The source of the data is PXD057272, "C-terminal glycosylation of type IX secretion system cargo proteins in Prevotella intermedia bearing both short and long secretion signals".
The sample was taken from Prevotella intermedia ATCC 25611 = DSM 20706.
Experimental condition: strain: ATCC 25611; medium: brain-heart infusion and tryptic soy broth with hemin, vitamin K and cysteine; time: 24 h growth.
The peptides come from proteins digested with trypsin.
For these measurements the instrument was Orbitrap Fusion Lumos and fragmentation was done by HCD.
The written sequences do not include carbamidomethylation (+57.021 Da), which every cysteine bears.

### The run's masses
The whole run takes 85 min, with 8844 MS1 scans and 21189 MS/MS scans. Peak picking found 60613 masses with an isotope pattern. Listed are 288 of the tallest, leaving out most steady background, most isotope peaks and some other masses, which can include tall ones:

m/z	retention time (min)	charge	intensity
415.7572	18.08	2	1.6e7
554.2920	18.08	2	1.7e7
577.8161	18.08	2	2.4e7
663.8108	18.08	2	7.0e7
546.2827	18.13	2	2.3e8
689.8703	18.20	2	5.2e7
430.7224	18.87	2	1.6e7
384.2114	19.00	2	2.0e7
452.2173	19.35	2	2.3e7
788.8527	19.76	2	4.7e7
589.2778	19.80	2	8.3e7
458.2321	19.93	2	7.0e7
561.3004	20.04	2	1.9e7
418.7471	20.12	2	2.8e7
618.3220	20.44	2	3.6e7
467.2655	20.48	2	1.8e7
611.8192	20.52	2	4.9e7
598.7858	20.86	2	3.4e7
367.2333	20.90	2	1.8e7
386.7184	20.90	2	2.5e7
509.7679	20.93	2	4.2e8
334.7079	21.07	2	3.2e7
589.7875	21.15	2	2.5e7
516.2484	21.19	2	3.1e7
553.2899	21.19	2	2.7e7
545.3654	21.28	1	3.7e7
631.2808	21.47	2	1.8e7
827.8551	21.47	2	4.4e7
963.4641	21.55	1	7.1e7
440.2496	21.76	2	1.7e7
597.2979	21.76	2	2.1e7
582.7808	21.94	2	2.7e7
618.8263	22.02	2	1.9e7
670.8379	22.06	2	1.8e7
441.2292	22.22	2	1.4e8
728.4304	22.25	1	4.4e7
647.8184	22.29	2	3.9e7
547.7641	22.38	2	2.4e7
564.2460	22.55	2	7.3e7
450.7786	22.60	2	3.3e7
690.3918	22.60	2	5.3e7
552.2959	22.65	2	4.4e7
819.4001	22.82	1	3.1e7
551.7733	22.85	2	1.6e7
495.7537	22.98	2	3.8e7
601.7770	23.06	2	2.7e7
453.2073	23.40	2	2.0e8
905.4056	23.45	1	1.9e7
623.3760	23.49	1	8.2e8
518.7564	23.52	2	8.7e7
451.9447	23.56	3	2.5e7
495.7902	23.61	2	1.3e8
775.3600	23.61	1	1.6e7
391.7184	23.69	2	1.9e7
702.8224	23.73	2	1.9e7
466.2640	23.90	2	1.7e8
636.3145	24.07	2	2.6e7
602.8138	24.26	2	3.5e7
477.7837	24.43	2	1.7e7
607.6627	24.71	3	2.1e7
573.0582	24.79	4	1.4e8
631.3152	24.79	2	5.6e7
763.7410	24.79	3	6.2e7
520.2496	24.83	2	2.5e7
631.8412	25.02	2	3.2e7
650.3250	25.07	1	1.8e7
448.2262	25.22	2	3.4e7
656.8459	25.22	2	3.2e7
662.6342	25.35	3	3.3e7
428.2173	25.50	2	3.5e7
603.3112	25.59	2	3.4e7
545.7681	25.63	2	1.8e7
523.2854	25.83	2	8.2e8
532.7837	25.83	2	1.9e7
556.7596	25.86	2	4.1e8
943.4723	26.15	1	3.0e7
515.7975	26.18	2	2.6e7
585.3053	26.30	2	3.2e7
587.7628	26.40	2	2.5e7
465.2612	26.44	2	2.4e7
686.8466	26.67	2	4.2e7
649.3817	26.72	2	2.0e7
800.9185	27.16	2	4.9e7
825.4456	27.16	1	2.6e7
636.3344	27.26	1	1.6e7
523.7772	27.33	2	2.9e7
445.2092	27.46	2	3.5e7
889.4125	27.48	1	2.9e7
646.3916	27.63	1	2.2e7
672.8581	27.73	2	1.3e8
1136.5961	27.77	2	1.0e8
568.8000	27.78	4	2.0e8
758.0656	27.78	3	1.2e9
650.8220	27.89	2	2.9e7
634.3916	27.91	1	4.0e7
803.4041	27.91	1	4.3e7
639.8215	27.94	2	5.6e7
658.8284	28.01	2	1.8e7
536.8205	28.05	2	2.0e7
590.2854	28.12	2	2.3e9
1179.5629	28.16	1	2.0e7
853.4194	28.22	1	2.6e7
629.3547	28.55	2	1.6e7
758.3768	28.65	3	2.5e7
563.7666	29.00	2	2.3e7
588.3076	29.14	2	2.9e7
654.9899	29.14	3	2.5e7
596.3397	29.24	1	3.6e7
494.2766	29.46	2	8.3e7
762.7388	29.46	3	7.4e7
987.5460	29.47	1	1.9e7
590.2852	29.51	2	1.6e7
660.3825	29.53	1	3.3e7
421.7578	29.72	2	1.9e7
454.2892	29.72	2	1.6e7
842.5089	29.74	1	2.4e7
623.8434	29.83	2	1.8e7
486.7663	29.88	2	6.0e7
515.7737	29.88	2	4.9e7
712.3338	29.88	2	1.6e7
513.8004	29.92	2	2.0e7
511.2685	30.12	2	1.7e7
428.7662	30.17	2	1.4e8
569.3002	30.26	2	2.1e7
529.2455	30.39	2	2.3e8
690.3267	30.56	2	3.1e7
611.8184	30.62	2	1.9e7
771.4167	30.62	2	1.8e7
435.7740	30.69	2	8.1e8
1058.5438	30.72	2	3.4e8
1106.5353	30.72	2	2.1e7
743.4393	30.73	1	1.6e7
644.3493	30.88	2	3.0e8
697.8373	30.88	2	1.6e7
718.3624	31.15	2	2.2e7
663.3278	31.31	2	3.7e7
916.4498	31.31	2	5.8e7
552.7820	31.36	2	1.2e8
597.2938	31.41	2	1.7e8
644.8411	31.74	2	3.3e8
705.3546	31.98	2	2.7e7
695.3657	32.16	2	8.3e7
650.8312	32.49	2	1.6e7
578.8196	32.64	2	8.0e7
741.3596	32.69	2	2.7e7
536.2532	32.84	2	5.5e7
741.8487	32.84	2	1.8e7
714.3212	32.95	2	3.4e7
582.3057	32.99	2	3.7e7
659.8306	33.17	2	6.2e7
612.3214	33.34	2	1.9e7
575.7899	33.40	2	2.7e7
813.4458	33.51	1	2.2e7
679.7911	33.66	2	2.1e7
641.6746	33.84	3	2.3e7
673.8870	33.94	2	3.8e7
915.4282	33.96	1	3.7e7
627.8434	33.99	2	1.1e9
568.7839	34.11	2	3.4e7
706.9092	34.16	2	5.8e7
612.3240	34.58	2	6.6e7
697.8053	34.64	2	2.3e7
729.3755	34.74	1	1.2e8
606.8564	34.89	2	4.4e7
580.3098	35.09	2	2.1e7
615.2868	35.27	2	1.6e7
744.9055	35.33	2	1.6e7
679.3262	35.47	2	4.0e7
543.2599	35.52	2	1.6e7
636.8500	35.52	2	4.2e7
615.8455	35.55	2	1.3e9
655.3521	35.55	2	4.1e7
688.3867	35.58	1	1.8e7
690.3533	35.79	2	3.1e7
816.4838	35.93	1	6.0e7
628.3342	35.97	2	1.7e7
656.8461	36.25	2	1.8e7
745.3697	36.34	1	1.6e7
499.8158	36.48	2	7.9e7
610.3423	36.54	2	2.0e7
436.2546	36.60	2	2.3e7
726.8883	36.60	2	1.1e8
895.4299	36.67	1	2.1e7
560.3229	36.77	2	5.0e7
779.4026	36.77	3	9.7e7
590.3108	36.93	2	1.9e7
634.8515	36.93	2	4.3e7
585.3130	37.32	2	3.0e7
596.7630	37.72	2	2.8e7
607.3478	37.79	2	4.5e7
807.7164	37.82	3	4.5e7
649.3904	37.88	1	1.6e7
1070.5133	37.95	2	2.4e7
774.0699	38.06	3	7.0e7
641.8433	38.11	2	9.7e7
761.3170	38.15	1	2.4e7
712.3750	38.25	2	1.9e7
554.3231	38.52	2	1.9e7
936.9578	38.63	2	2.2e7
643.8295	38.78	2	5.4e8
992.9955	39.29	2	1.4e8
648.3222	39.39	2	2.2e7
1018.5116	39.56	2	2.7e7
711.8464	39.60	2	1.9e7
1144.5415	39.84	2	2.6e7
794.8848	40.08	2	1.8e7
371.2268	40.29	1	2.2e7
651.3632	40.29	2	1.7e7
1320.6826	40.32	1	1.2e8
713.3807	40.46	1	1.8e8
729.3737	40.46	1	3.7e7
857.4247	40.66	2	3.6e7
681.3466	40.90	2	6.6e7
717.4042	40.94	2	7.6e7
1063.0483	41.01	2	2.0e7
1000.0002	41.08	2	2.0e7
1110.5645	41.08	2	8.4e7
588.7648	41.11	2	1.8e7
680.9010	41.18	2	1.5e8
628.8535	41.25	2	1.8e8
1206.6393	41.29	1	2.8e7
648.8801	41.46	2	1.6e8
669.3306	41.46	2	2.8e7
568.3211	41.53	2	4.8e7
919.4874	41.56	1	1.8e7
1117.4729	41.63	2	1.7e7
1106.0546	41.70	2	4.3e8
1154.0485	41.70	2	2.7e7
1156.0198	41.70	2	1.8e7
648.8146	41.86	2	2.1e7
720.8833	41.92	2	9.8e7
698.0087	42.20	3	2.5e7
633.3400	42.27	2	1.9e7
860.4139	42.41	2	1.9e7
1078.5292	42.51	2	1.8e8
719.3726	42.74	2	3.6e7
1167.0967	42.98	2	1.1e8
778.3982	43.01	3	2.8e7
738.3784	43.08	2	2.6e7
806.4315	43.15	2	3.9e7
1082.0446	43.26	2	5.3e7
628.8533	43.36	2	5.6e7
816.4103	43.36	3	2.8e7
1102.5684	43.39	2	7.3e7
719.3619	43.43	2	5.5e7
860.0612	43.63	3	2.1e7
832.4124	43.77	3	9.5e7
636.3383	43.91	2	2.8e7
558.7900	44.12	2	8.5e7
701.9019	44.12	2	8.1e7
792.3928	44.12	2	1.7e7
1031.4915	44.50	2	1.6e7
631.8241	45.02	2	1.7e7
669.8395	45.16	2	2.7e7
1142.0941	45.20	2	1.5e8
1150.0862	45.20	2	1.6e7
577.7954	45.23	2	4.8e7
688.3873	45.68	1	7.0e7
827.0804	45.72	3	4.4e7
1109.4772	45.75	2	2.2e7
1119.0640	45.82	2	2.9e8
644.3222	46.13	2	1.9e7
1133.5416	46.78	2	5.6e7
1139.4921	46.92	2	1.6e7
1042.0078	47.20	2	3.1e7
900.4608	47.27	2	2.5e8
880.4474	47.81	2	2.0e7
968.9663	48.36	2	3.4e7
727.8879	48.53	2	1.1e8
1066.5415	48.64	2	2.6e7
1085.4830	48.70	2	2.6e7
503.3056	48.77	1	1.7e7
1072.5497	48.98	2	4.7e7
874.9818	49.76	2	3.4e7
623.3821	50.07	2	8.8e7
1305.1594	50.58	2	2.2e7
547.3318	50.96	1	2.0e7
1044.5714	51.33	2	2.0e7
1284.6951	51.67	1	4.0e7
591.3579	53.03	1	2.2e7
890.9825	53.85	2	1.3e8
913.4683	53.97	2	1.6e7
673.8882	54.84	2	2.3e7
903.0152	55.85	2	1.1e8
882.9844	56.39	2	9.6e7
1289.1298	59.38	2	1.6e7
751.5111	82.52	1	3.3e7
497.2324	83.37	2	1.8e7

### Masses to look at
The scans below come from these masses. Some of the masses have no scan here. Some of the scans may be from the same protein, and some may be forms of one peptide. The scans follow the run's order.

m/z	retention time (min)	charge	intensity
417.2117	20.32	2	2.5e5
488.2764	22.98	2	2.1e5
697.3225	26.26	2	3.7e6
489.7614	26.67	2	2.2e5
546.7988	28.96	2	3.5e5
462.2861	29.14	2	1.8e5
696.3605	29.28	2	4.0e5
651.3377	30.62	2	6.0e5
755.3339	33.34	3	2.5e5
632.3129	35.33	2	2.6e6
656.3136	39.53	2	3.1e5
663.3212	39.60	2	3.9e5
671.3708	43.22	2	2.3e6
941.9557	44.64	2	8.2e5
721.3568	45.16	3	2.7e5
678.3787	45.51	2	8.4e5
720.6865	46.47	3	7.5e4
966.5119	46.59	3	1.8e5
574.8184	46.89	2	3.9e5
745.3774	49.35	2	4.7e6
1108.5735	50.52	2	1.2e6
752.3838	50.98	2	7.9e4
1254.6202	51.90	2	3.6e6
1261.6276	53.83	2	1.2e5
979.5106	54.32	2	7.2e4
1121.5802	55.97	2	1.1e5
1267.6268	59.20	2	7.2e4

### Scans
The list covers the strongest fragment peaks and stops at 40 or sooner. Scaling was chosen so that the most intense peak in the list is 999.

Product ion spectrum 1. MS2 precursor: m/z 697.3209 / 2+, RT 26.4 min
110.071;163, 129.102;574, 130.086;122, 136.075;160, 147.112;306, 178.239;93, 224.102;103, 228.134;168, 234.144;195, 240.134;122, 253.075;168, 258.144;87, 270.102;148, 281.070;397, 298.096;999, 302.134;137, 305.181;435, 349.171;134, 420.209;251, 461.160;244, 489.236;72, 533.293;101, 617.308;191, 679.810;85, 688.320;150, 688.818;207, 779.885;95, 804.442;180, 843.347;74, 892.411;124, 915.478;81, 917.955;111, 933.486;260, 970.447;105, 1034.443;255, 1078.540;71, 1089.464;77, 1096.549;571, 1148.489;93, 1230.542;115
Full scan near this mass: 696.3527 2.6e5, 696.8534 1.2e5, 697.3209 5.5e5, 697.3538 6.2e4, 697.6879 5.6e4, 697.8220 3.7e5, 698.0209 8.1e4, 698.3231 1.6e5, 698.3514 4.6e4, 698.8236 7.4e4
Best hit: CHYEGTLIDGTK (99%)
Protein: Peptidyl-prolyl cis-trans isomerase (CTM58_07760, A0A2M8TVL6)
Peak labels:
147.112 y1
305.181 y3
420.209 y4
533.293 y5
804.442 y8
933.486 y9
1096.549 y10
617.308 y11++
298.096 b2
461.160 b3
1089.464 b9
129.102 y1-H2O
130.086 y1-NH3
915.478 y9-H2O
1078.540 y10-H2O
843.347 b7-H2O
270.102 a2
688.320 p-H2O++
110.071 imm. H
136.075 imm. Y
688.818 p-H2O++ isotope

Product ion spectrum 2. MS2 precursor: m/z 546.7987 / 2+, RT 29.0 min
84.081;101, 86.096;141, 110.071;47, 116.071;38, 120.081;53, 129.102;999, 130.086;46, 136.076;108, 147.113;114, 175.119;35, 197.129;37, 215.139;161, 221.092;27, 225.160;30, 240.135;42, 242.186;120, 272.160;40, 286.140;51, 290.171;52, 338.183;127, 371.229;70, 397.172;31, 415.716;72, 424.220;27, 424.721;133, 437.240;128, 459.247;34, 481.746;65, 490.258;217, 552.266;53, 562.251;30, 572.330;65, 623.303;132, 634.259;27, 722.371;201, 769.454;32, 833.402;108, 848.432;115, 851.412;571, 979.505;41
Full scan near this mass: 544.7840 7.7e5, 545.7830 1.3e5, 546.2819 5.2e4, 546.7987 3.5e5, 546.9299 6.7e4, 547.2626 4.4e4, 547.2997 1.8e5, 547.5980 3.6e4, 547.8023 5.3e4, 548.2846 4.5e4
Best hit: LKEVADFE(+14.02)K (90%)
Protein: prolyl oligopeptidase (PI172_2178, A0AAD1F8G3)
Peak labels:
147.113 y1
290.171 y2
437.240 y3
552.266 y4
623.303 y5
722.371 y6
851.412 y7
979.505 y8
490.258 y8++
242.186 b2
371.229 b3
129.102 y1-H2O
130.086 y1-NH3
272.160 y2-H2O
833.402 y7-H2O
481.746 y8-NH3++
225.160 b2-NH3
286.140 int. VAD
84.081 imm. K-NH3
86.096 imm. L/I
120.081 imm. F

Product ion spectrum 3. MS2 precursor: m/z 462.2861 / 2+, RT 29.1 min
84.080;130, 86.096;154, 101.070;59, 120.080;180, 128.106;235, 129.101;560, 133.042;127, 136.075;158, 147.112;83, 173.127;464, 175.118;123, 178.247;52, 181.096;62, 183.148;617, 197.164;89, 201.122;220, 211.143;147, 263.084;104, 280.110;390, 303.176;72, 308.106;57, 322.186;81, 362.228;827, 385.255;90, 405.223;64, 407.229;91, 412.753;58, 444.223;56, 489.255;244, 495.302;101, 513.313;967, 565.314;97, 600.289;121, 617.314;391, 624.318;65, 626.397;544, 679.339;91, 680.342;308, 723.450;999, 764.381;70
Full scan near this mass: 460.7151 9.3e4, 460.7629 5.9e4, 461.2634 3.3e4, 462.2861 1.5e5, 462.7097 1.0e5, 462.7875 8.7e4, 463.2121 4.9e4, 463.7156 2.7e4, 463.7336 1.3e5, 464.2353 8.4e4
Best hit: none found

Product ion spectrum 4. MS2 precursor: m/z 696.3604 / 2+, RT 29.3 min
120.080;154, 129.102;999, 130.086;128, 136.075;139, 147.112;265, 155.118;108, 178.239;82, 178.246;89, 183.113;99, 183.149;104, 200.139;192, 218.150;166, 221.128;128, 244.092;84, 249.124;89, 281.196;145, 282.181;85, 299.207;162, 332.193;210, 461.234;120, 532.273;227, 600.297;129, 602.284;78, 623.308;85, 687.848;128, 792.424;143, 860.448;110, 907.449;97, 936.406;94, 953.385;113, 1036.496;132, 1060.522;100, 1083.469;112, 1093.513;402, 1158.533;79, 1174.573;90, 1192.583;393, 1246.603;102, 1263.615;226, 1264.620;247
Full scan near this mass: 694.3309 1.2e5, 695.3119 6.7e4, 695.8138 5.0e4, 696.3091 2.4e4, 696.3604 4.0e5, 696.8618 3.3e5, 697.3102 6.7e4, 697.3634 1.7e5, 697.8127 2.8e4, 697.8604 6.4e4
Best hit: KAVGEDFLAENAK (99%)
Protein: Peptidyl-prolyl cis-trans isomerase (CTM58_07760, A0A2M8TVL6)
Peak labels:
147.112 y1
218.150 y2
332.193 y3
461.234 y4
532.273 y5
792.424 y7
907.449 y8
1036.496 y9
1093.513 y10
1192.583 y11
1263.615 y12
200.139 b2
299.207 b3
600.297 b6
860.448 b8
1060.522 b10
1174.573 b11
623.308 b12++
129.102 y1-H2O
130.086 y1-NH3
1246.603 y12-NH3
183.113 b2-NH3
281.196 b3-H2O
282.181 b3-NH3
687.848 p-NH3++
244.092 int. EN
120.080 imm. F
1264.620 y12 isotope

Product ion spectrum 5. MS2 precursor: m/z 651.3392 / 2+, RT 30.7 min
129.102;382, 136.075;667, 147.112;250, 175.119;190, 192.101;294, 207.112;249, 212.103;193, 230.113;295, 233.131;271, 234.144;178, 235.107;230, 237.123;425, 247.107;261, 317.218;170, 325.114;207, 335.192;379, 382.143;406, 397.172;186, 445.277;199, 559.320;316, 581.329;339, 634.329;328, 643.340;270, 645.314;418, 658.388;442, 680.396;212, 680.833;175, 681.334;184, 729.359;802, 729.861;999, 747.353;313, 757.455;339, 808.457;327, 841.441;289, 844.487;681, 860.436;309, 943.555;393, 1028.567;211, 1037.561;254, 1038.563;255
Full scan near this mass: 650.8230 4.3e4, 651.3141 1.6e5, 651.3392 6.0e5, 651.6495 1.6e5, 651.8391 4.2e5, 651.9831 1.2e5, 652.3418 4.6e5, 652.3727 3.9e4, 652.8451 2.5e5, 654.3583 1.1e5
Best hit: YTTQQVFVTSK (99%)
Protein: prolyl oligopeptidase (PI172_2178, A0AAD1F8G3)
Peak labels:
147.112 y1
234.144 y2
335.192 y3
581.329 y5
680.396 y6
808.457 y7
1037.561 y9
129.102 y1-H2O
247.107 b2-H2O
237.123 a2
136.075 imm. Y
1038.563 y9 isotope

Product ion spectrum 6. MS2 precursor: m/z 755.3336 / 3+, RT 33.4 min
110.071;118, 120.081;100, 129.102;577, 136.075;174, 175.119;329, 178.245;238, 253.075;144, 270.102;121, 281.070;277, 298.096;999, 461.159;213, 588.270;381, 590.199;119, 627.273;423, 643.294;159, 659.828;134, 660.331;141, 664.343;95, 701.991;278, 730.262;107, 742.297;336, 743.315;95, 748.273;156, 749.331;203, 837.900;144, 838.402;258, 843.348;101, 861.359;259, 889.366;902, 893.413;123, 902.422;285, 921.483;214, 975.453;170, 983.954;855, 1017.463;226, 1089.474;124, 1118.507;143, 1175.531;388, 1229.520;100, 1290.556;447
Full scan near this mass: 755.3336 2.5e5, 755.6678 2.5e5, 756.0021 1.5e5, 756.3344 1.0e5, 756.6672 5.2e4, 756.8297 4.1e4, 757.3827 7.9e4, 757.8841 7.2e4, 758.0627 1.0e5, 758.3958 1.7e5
Relative to scan 1, this peptide measures about 870.35 Da heavier. Shared peaks include scan 1's b2, b3 and b9. Moved by the same mass: scan 1's y1 to 1017.463 (y8 here), y3 to 1175.531 (y10 here), y4 to 1290.556 (y11 here).
Best hit: CHYEGTLIDGTKFDSSYDR (99%)
Protein: Peptidyl-prolyl cis-trans isomerase (CTM58_07760, A0A2M8TVL6)
Peak labels:
175.119 y1
627.273 y5
742.297 y6
889.366 y7
1017.463 y8
1118.507 y9
1175.531 y10
588.270 y10++
1290.556 y11
837.900 y15++
902.422 y16++
983.954 y17++
701.991 y18+++
298.096 b2
461.159 b3
590.199 b4
748.273 b6
861.359 b7
1089.474 b9
893.413 y16-H2O++
730.262 b6-H2O
843.348 b7-H2O
1229.520 b11-H2O
270.102 a2
749.331 p-H2O+++
110.071 imm. H
120.081 imm. F
136.075 imm. Y
838.402 y15++ isotope

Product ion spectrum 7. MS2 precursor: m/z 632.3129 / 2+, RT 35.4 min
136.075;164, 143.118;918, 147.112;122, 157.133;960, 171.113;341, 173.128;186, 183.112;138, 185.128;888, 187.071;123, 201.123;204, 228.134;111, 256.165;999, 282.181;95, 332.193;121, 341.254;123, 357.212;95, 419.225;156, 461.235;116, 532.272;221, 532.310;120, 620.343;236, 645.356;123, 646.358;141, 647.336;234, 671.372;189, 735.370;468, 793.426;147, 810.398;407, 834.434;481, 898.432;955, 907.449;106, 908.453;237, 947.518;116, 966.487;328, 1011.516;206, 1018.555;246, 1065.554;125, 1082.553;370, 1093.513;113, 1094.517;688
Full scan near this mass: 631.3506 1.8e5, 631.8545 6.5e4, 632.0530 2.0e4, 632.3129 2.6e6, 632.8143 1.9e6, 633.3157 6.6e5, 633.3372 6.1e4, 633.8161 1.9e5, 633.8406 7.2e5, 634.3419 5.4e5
Against scan 4, the neutral mass is about 128.10 Da lighter. The peaks in common include that scan's y1, y3, y4, y5, y8 and y10. Shifted by that mass: that scan's b3 to 171.113 (b2 here).
Best hit: AVGEDFLAENAK (99%)
Protein: Peptidyl-prolyl cis-trans isomerase (CTM58_07760, A0A2M8TVL6)
Peak labels:
147.112 y1
332.193 y3
461.235 y4
532.272 y5
645.356 y6
907.449 y8
1093.513 y10
171.113 b2
228.134 b3
201.123 y2-NH3
143.118 a2

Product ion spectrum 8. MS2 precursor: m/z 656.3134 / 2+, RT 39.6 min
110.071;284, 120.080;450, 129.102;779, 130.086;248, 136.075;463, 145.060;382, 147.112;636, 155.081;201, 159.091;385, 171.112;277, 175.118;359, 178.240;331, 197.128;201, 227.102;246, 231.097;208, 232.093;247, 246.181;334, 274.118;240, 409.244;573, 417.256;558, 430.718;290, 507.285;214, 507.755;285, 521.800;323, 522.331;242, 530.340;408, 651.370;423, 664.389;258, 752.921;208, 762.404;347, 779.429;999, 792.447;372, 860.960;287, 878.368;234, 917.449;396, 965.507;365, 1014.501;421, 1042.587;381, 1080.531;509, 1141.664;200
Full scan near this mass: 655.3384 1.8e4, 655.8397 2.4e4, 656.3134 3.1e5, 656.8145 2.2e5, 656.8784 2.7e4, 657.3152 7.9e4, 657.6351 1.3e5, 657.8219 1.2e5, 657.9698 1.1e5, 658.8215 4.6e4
Best hit: SGSDWQEIYVK (99%)
Protein: prolyl oligopeptidase (PI172_2178, A0AAD1F8G3)
Peak labels:
147.112 y1
246.181 y2
409.244 y3
522.331 y4
651.370 y5
779.429 y6
965.507 y7
1080.531 y8
145.060 b2
232.093 b3
129.102 y1-H2O
130.086 y1-NH3
762.404 y6-NH3
136.075 imm. Y
159.091 imm. W

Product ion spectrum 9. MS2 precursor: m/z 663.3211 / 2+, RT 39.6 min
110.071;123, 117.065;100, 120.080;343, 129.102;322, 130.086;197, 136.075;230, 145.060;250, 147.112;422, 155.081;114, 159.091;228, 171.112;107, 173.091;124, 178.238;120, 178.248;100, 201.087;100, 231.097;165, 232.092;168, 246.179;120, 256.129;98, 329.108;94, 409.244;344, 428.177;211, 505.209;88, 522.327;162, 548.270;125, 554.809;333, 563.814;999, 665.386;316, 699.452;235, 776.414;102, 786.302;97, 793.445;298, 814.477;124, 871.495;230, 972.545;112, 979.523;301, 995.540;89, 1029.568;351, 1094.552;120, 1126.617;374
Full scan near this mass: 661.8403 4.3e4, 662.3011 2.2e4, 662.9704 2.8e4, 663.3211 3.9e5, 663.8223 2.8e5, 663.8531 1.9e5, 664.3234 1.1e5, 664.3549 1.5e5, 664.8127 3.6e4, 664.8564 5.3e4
Against scan 8, the neutral mass is about 14.02 Da heavier. The peaks in common include that scan's b2, b3, y1, y2, y3 and y4. Moved by the same mass: that scan's y5 to 665.386, y6 to 793.445, y7 to 979.523, y8 to 1094.552.
Best hit: SGSDWQE(+14.02)IYVK (90%)
Protein: prolyl oligopeptidase (PI172_2178, A0AAD1F8G3)
Peak labels:
147.112 y1
246.179 y2
409.244 y3
522.327 y4
665.386 y5
793.445 y6
979.523 y7
1094.552 y8
145.060 b2
232.092 b3
129.102 y1-H2O
130.086 y1-NH3
776.414 y6-NH3
329.108 b4-H2O
786.302 b7-H2O
117.065 a2
548.270 int. QE(+14.02)IY
136.075 imm. Y
159.091 imm. W

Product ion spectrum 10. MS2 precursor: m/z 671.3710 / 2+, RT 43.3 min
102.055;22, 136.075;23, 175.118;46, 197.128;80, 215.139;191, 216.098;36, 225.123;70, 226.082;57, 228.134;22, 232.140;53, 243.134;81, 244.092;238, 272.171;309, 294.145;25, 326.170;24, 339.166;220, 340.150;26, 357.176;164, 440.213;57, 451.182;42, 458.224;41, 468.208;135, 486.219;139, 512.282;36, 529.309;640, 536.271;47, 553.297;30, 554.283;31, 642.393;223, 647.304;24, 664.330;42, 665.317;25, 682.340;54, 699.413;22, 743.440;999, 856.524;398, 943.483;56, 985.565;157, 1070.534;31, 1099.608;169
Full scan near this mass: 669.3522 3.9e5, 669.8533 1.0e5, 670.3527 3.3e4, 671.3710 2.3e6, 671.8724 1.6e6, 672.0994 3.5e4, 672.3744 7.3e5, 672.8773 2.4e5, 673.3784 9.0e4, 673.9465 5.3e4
Best hit: ELNEITLPTVGR (99%)
Protein: prolyl oligopeptidase (PI172_2178, A0AAD1F8G3)
Peak labels:
175.118 y1
232.140 y2
529.309 y5
642.393 y6
743.440 y7
856.524 y8
985.565 y9
1099.608 y10
243.134 b2
357.176 b3
486.219 b4
512.282 y5-NH3
225.123 b2-H2O
339.166 b3-H2O
340.150 b3-NH3
468.208 b4-H2O
682.340 b6-H2O
102.055 a1
215.139 a2
458.224 a4
216.098 int. NE-CO
226.082 int. NE-H2O
228.134 int. LN
244.092 int. NE

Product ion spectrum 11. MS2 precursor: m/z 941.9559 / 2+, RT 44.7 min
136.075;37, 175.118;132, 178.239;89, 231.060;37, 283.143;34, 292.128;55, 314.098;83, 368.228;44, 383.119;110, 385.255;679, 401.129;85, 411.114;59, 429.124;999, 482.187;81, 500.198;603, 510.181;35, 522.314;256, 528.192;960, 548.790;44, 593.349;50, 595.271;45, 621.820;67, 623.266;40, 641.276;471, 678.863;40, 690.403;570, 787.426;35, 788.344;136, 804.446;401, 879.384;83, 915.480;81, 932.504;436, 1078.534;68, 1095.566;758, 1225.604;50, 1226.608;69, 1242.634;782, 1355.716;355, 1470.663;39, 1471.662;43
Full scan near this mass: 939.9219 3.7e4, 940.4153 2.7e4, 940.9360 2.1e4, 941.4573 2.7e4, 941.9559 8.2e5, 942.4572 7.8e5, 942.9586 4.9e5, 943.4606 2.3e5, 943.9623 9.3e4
Best hit: (-17.03)-QSDDVLFYQNPAHPLR (99%)
Protein: prolyl oligopeptidase (PI172_2178, A0AAD1F8G3)
Peak labels:
175.118 y1
385.255 y3
522.314 y4
593.349 y5
690.403 y6
804.446 y7
932.504 y8
1095.566 y9
1242.634 y10
621.820 y10++
1355.716 y11
314.098 b3
429.124 b4
528.192 b5
641.276 b6
788.344 b7
368.228 y3-NH3
787.426 y7-NH3
915.480 y8-NH3
1078.534 y9-NH3
1225.604 y10-NH3
411.114 b4-H2O
510.181 b5-H2O
623.266 b6-H2O
401.129 a4
500.198 a5
231.060 int. DD
292.128 int. YQ
136.075 imm. Y
1226.608 y10-NH3 isotope

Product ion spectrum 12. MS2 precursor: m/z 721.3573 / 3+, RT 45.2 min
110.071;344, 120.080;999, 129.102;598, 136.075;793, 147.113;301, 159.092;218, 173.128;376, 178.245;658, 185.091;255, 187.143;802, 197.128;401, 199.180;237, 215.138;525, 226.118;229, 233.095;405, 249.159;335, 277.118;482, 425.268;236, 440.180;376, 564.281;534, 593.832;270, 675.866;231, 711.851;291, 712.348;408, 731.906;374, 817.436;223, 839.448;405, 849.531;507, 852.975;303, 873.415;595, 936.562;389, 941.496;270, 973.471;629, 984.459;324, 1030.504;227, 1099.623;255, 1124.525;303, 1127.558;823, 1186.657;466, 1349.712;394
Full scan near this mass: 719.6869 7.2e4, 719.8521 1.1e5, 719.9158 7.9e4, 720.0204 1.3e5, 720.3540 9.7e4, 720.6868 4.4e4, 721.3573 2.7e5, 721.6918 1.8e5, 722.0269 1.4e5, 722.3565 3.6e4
Best hit: EMFEYLYSYSPLHNLKK (90%)
Protein: prolyl oligopeptidase (PI172_2178, A0AAD1F8G3)
Peak labels:
147.113 y1
849.531 y7
425.268 y7++
936.562 y8
1099.623 y9
1186.657 y10
593.832 y10++
1349.712 y11
731.906 y12++
129.102 y1-H2O
233.095 a2
440.180 int. FEY
110.071 imm. H
120.080 imm. F
136.075 imm. Y

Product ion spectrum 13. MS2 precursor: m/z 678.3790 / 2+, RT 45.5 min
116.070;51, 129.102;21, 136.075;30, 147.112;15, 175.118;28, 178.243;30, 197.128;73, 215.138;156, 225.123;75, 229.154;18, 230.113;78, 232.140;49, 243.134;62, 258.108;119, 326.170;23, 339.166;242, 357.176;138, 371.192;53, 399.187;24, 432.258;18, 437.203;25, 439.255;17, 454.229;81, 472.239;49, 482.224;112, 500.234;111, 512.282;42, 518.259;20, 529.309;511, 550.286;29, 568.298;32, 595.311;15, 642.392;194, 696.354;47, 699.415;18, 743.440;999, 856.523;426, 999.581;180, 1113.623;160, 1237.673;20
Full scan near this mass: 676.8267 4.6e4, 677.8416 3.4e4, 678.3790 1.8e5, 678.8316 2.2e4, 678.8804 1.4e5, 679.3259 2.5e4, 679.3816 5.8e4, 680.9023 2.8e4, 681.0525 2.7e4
Relative to scan 10, this peptide measures about 14.02 Da heavier. Recurring here: scan 10's b2, b3, y1, y2, y5, y6, y7 and y8. Moved by the same mass: scan 10's b4 to 500.234, y9 to 999.581, y10 to 1113.623.
Best hit: ELNE(+14.02)ITLPTVGR (90%)
Protein: prolyl oligopeptidase (PI172_2178, A0AAD1F8G3)
Peak labels:
175.118 y1
232.140 y2
432.258 y4
529.309 y5
642.392 y6
743.440 y7
856.523 y8
999.581 y9
1113.623 y10
243.134 b2
357.176 b3
500.234 b4
512.282 y5-NH3
225.123 b2-H2O
339.166 b3-H2O
482.224 b4-H2O
595.311 b5-H2O
696.354 b6-H2O
215.138 a2
472.239 a4
230.113 int. NE(+14.02)-CO
258.108 int. NE(+14.02)
371.192 int. LNE(+14.02)

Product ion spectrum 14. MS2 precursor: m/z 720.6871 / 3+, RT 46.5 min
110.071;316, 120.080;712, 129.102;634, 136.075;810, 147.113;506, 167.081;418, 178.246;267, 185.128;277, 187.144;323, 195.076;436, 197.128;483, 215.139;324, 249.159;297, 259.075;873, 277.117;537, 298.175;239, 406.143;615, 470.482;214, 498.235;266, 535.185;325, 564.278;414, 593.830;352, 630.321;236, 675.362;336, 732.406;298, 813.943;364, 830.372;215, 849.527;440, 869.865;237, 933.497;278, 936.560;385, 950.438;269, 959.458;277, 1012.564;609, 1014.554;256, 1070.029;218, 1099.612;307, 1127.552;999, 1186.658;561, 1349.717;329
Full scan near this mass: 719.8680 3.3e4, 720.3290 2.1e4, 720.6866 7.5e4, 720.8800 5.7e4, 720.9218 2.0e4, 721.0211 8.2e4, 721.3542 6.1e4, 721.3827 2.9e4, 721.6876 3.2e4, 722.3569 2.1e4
Against scan 12, this peptide measures about 2.01 Da lighter. Shared peaks include that scan's y1, y7, y8, y10, y10++ and y11.
Best hit: (-18.01)-EM(+15.99)FEYLYSYSPLHNLKK (65%) / other (35%)
Protein: prolyl oligopeptidase (PI172_2178, A0AAD1F8G3), if the peptide is right
Peak labels:
147.113 y1
849.527 y7
936.560 y8
1186.658 y10
593.830 y10++
1349.717 y11
675.362 y11++
259.075 b2
406.143 b3
535.185 b4
129.102 y1-H2O
195.076 b2-CH4SO
277.117 int. FE
298.175 int. SPL
110.071 imm. H
120.080 imm. F
136.075 imm. Y

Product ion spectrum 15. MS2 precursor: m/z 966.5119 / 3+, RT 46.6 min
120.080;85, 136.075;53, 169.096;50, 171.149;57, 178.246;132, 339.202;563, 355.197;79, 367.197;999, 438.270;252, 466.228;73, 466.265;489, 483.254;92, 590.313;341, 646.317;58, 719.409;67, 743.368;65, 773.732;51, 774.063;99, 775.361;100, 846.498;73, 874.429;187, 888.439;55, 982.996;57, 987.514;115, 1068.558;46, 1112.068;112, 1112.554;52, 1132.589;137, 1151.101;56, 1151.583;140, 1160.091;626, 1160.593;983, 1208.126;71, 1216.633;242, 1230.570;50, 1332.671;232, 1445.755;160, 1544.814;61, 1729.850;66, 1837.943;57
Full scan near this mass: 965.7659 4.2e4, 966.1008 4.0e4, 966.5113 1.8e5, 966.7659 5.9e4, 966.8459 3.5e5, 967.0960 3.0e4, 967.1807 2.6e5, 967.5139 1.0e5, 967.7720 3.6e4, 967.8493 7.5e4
Best hit: (-18.01)-EGVVVLPSGLQYEVIAEGNDKKPSATSK (40%) / other (60%)
Protein: Peptidyl-prolyl cis-trans isomerase (CTM58_07760, A0A2M8TVL6), if the peptide is right
Peak labels:
590.313 y6
846.498 y8
1132.589 y11
1332.671 y13
1445.755 y14
1544.814 y15
982.996 y18++
1160.091 y22++
1216.633 y23++
367.197 b4
466.265 b5
1151.583 y22-NH3++
1208.126 y23-NH3++
339.202 a4
438.270 a5
355.197 int. LPSG
483.254 int. PSGLQ
646.317 int. PSGLQY
136.075 imm. Y
1160.593 y22++ isotope

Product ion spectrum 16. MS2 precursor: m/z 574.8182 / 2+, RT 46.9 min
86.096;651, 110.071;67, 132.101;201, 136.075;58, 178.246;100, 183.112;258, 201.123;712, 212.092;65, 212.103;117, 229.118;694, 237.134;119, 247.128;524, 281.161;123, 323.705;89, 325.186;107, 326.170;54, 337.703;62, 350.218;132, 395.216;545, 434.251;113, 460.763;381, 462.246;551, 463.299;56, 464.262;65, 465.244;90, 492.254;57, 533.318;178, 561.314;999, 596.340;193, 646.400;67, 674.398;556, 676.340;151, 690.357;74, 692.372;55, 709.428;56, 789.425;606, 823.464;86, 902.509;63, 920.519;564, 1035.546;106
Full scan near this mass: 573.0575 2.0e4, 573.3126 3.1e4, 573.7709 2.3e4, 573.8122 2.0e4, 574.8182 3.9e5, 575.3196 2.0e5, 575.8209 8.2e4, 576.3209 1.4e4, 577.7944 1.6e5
Best hit: IDPNIHVIDL (99%)
Protein: Peptidase T (pepT, A0A2D3NDN6)
Peak labels:
132.101 y1
247.128 y2
596.340 y5
709.428 y6
823.464 y7
920.519 y8
460.763 y8++
1035.546 y9
229.118 b2
326.170 b3
690.357 b6
789.425 b7
395.216 b7++
902.509 b8
201.123 a2
212.103 int. PN
237.134 int. HV
325.186 int. PNI
350.218 int. IHV
462.246 int. PNIH
463.299 int. IHVI
464.262 int. NIHV
465.244 int. HVID
561.314 int. PNIHV
674.398 int. PNIHVI
86.096 imm. L/I
110.071 imm. H

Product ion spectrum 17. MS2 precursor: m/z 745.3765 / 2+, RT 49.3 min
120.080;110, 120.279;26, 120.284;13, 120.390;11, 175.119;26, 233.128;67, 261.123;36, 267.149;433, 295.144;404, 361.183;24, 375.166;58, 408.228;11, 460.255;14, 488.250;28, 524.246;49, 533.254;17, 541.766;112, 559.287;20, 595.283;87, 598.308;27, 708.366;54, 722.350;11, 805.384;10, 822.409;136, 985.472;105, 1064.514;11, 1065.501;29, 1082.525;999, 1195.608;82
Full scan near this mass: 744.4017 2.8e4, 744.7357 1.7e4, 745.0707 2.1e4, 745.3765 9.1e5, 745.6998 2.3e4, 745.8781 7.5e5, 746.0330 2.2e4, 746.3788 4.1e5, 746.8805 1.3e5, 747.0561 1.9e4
Best hit: FFIPYNLAYGER (99%)
Protein: Peptidyl-prolyl cis-trans isomerase (CTM58_07760, A0A2M8TVL6)
Peak labels:
175.119 y1
361.183 y3
524.246 y4
595.283 y5
708.366 y6
822.409 y7
985.472 y8
1082.525 y9
541.766 y9++
1195.608 y10
598.308 y10++
295.144 b2
408.228 b3
805.384 y7-NH3
1064.514 y9-H2O
1065.501 y9-NH3
533.254 y9-NH3++
267.149 a2
233.128 int. PY-CO
261.123 int. PY
375.166 int. PYN
488.250 int. IPYN
559.287 int. PYNLA
722.350 int. PYNLAY
120.080 imm. F

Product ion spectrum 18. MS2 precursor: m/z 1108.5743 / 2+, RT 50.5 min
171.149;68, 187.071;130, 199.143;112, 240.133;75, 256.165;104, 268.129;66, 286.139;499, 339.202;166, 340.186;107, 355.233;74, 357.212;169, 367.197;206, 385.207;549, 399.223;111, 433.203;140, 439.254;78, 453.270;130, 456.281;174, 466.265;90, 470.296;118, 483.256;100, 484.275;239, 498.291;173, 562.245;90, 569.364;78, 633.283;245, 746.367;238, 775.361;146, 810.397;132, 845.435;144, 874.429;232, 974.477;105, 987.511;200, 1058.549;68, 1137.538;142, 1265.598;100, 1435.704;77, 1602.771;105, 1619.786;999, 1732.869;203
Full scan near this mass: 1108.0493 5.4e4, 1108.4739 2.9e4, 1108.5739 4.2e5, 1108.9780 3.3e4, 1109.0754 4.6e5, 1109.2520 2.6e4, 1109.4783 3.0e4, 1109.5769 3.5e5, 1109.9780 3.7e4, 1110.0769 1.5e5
Best hit: EGVVVLPSGLQYEVIAEGNDK (99%)
Protein: Peptidyl-prolyl cis-trans isomerase (CTM58_07760, A0A2M8TVL6)
Peak labels:
433.203 y4
562.245 y5
633.283 y6
746.367 y7
845.435 y8
974.477 y9
1137.538 y10
1265.598 y11
1435.704 y13
1619.786 y15
810.397 y15++
1732.869 y16
187.071 b2
286.139 b3
385.207 b4
484.275 b5
1602.771 y15-NH3
268.129 b3-H2O
367.197 b4-H2O
466.265 b5-H2O
357.212 a4
456.281 a5
171.149 int. VV-CO
199.143 int. VV
256.165 int. GVV
355.233 int. GVVV
483.256 int. PSGLQ

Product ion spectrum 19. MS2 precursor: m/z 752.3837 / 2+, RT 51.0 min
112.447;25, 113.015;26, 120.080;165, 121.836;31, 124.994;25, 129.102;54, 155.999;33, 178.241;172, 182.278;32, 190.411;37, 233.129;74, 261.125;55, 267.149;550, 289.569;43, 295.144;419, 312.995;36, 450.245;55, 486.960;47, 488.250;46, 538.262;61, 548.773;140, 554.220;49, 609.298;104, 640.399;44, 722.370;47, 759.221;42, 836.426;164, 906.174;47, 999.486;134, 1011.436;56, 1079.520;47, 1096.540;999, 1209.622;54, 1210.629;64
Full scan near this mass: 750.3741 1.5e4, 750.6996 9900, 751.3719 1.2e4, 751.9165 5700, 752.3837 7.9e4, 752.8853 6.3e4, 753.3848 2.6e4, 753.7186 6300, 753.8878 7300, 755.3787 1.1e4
Against scan 17, this peptide measures about 14.01 Da heavier. The peaks in common include scan 17's b2. Shifted by that mass: scan 17's y4 to 538.262, y5 to 609.298, y7 to 836.426, y8 to 999.486, y9 to 1096.540.
Best hit: FFIPYNLAYGE(+14.02)R (85%) / other (15%)
Protein: Peptidyl-prolyl cis-trans isomerase (CTM58_07760, A0A2M8TVL6)
Peak labels:
538.262 y4
609.298 y5
836.426 y7
999.486 y8
1096.540 y9
548.773 y9++
1209.622 y10
295.144 b2
1079.520 y9-NH3
267.149 a2
233.129 int. PY-CO
261.125 int. PY
488.250 int. IPYN
120.080 imm. F
1210.629 y10 isotope

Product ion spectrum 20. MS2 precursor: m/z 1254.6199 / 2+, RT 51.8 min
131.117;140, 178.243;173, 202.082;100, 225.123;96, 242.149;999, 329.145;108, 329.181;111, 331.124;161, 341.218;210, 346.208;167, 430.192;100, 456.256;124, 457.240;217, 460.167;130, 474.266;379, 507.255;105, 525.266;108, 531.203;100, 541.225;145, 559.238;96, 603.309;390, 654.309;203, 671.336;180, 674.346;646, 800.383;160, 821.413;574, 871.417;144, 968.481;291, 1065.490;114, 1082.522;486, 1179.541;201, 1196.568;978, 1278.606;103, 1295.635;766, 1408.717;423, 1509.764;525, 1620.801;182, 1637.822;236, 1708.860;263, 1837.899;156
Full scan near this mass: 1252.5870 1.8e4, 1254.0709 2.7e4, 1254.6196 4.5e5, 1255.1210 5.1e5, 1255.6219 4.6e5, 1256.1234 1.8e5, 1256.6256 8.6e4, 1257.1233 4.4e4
Best hit: LQVSNEEAQTLVNNFFAEQQAK (99%)
Protein: Peptidyl-prolyl cis-trans isomerase (CTM58_07760, A0A2M8TVL6)
Peak labels:
346.208 y3
474.266 y4
603.309 y5
674.346 y6
821.413 y7
968.481 y8
1082.522 y9
1196.568 y10
1295.635 y11
1408.717 y12
1509.764 y13
1637.822 y14
1708.860 y15
1837.899 y16
242.149 b2
341.218 b3
671.336 b6
800.383 b7
871.417 b8
329.181 y3-NH3
456.256 y4-H2O
457.240 y4-NH3
1065.490 y9-NH3
1179.541 y10-NH3
1278.606 y11-NH3
1620.801 y14-NH3
225.123 b2-NH3
525.266 b5-NH3
654.309 b6-NH3
202.082 int. SN
329.145 int. EAQ
331.124 int. SNE
430.192 int. VSNE
460.167 int. SNEE

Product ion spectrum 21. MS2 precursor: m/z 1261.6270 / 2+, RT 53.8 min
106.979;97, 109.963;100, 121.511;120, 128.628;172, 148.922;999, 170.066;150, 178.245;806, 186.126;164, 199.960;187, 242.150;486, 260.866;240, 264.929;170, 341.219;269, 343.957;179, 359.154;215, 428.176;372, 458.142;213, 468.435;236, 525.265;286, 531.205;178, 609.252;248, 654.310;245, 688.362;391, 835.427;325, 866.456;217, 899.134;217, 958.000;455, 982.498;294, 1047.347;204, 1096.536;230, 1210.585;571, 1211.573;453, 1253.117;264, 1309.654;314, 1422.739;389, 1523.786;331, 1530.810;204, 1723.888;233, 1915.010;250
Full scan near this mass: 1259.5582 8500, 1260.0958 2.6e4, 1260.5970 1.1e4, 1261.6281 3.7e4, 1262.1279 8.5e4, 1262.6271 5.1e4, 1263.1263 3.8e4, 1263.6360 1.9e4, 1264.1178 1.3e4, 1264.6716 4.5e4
Best hit: LQVSNEEAQTLVNNFFAE(+14.02)QQAK (35%) / other (65%)
Protein: Peptidyl-prolyl cis-trans isomerase (CTM58_07760, A0A2M8TVL6), if the peptide is right
Peak labels:
688.362 y6
835.427 y7
982.498 y8
1096.536 y9
1210.585 y10
1309.654 y11
1422.739 y12
1523.786 y13
242.150 b2
341.219 b3
525.265 b5-NH3
654.310 b6-NH3
1253.117 p-NH3++

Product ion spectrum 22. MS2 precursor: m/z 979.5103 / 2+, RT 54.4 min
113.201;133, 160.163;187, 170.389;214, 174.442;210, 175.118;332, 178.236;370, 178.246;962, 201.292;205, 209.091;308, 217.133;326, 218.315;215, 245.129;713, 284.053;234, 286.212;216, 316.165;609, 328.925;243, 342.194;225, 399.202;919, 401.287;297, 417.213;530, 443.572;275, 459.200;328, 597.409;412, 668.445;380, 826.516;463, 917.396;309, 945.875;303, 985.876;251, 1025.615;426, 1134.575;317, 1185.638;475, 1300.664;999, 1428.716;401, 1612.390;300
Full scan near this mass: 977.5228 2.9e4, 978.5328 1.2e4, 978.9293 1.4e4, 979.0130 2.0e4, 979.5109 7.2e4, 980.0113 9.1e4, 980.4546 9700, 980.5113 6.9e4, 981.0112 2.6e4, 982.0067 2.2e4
Best hit: (+26.02)-FAATLQDCQAGTAPVLIR (90%)
Protein: prolyl oligopeptidase (PI172_2178, A0AAD1F8G3)
Peak labels:
175.118 y1
401.287 y3
597.409 y5
668.445 y6
826.516 y8
1025.615 y10
1185.638 y11
1300.664 y12
1428.716 y13
245.129 b2
316.165 b3
417.213 b4
399.202 b4-H2O
217.133 a2

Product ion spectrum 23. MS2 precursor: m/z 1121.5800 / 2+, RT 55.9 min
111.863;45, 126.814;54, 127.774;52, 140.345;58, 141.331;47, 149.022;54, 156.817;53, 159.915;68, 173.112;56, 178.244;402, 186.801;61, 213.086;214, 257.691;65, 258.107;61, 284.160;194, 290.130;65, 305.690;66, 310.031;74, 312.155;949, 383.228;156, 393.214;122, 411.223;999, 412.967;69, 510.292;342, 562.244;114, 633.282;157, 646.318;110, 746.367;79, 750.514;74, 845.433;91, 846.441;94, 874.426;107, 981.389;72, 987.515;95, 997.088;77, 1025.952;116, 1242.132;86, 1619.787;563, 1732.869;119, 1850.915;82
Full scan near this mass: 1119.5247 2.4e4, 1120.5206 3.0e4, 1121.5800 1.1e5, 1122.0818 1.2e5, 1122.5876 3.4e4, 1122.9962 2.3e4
Best hit: (+26.02)-EGVVVLPSGLQYEVIAEGNDK (40%) / other (60%)
Protein: Peptidyl-prolyl cis-trans isomerase (CTM58_07760, A0A2M8TVL6), if the peptide is right
Peak labels:
562.244 y5
633.282 y6
746.367 y7
845.433 y8
1619.787 y15
1732.869 y16
213.086 b2
312.155 b3
411.223 b4
510.292 b5
393.214 b4-H2O
284.160 a3
383.228 a4
258.107 int. AEG
646.318 int. PSGLQY
846.441 y8 isotope

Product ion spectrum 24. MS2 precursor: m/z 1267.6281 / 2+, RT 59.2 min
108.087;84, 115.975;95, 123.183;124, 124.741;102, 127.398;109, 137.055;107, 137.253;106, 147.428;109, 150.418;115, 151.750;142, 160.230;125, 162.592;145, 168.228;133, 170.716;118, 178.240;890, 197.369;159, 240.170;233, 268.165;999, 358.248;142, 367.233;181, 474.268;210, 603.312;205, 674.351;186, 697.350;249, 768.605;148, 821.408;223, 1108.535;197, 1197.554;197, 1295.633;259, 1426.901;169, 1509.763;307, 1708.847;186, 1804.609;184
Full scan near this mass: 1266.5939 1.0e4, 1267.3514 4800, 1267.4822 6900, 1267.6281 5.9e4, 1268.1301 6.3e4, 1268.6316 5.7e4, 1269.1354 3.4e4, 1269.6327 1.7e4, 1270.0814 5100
Best hit: (+26.02)-LQVSNEEAQTLVNNFFAEQQAK (40%) / other (60%)
Protein: Peptidyl-prolyl cis-trans isomerase (CTM58_07760, A0A2M8TVL6), if the peptide is right
Peak labels:
474.268 y4
603.312 y5
674.351 y6
821.408 y7
1295.633 y11
1509.763 y13
1708.847 y15
268.165 b2
367.233 b3
697.350 b6
1108.535 b10-H2O
240.170 a2

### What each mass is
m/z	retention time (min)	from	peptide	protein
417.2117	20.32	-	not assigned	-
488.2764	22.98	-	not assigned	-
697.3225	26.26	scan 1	CHYEGTLIDGTK	Peptidyl-prolyl cis-trans isomerase (A0A2M8TVL6)
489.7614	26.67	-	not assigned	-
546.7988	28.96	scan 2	LKEVADFE(+14.02)K	prolyl oligopeptidase (A0AAD1F8G3)
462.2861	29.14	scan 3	not assigned	-
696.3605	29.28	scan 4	KAVGEDFLAENAK	Peptidyl-prolyl cis-trans isomerase (A0A2M8TVL6)
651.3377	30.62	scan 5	YTTQQVFVTSK	prolyl oligopeptidase (A0AAD1F8G3)
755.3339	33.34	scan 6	CHYEGTLIDGTKFDSSYDR	Peptidyl-prolyl cis-trans isomerase (A0A2M8TVL6)
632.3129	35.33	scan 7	AVGEDFLAENAK	Peptidyl-prolyl cis-trans isomerase (A0A2M8TVL6)
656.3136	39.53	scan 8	SGSDWQEIYVK	prolyl oligopeptidase (A0AAD1F8G3)
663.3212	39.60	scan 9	SGSDWQE(+14.02)IYVK	prolyl oligopeptidase (A0AAD1F8G3)
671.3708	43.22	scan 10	ELNEITLPTVGR	prolyl oligopeptidase (A0AAD1F8G3)
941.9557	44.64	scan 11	(-17.03)-QSDDVLFYQNPAHPLR	prolyl oligopeptidase (A0AAD1F8G3)
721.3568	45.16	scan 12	EMFEYLYSYSPLHNLKK	prolyl oligopeptidase (A0AAD1F8G3)
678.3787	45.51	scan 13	ELNE(+14.02)ITLPTVGR	prolyl oligopeptidase (A0AAD1F8G3)
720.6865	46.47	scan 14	(-18.01)-EM(+15.99)FEYLYSYSPLHNLKK (uncertain)	prolyl oligopeptidase (A0AAD1F8G3), if the peptide is right
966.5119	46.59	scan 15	(-18.01)-EGVVVLPSGLQYEVIAEGNDKKPSATSK (only a guess)	Peptidyl-prolyl cis-trans isomerase (A0A2M8TVL6), if the peptide is right
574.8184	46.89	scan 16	IDPNIHVIDL	pepT
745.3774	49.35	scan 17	FFIPYNLAYGER	Peptidyl-prolyl cis-trans isomerase (A0A2M8TVL6)
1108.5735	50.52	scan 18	EGVVVLPSGLQYEVIAEGNDK	Peptidyl-prolyl cis-trans isomerase (A0A2M8TVL6)
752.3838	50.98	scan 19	FFIPYNLAYGE(+14.02)R	Peptidyl-prolyl cis-trans isomerase (A0A2M8TVL6)
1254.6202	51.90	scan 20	LQVSNEEAQTLVNNFFAEQQAK	Peptidyl-prolyl cis-trans isomerase (A0A2M8TVL6)
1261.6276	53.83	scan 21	LQVSNEEAQTLVNNFFAE(+14.02)QQAK (only a guess)	Peptidyl-prolyl cis-trans isomerase (A0A2M8TVL6), if the peptide is right
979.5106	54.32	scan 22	(+26.02)-FAATLQDCQAGTAPVLIR	prolyl oligopeptidase (A0AAD1F8G3)
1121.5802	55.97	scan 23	(+26.02)-EGVVVLPSGLQYEVIAEGNDK (only a guess)	Peptidyl-prolyl cis-trans isomerase (A0A2M8TVL6), if the peptide is right
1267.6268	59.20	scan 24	(+26.02)-LQVSNEEAQTLVNNFFAEQQAK (only a guess)	Peptidyl-prolyl cis-trans isomerase (A0A2M8TVL6), if the peptide is right

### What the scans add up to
- Scans 1, 4, 6, 7, 17, 18, 19 and 20: 7 peptides of Peptidyl-prolyl cis-trans isomerase (CTM58_07760, A0A2M8TVL6). These scans cover residues 42-63, 76-88, 90-110, 120-138 and 168-179 of its 201 residues. Scans 15, 21, 23 and 24 may belong here too.
- Scans 2, 5, 8, 9, 10, 11, 12, 13 and 22: 7 peptides of prolyl oligopeptidase (PI172_2178, A0AAD1F8G3). These scans cover residues 84-92, 163-173, 232-247, 374-385, 435-445, 606-622 and 648-665 of its 701 residues. Scan 14 may belong here too.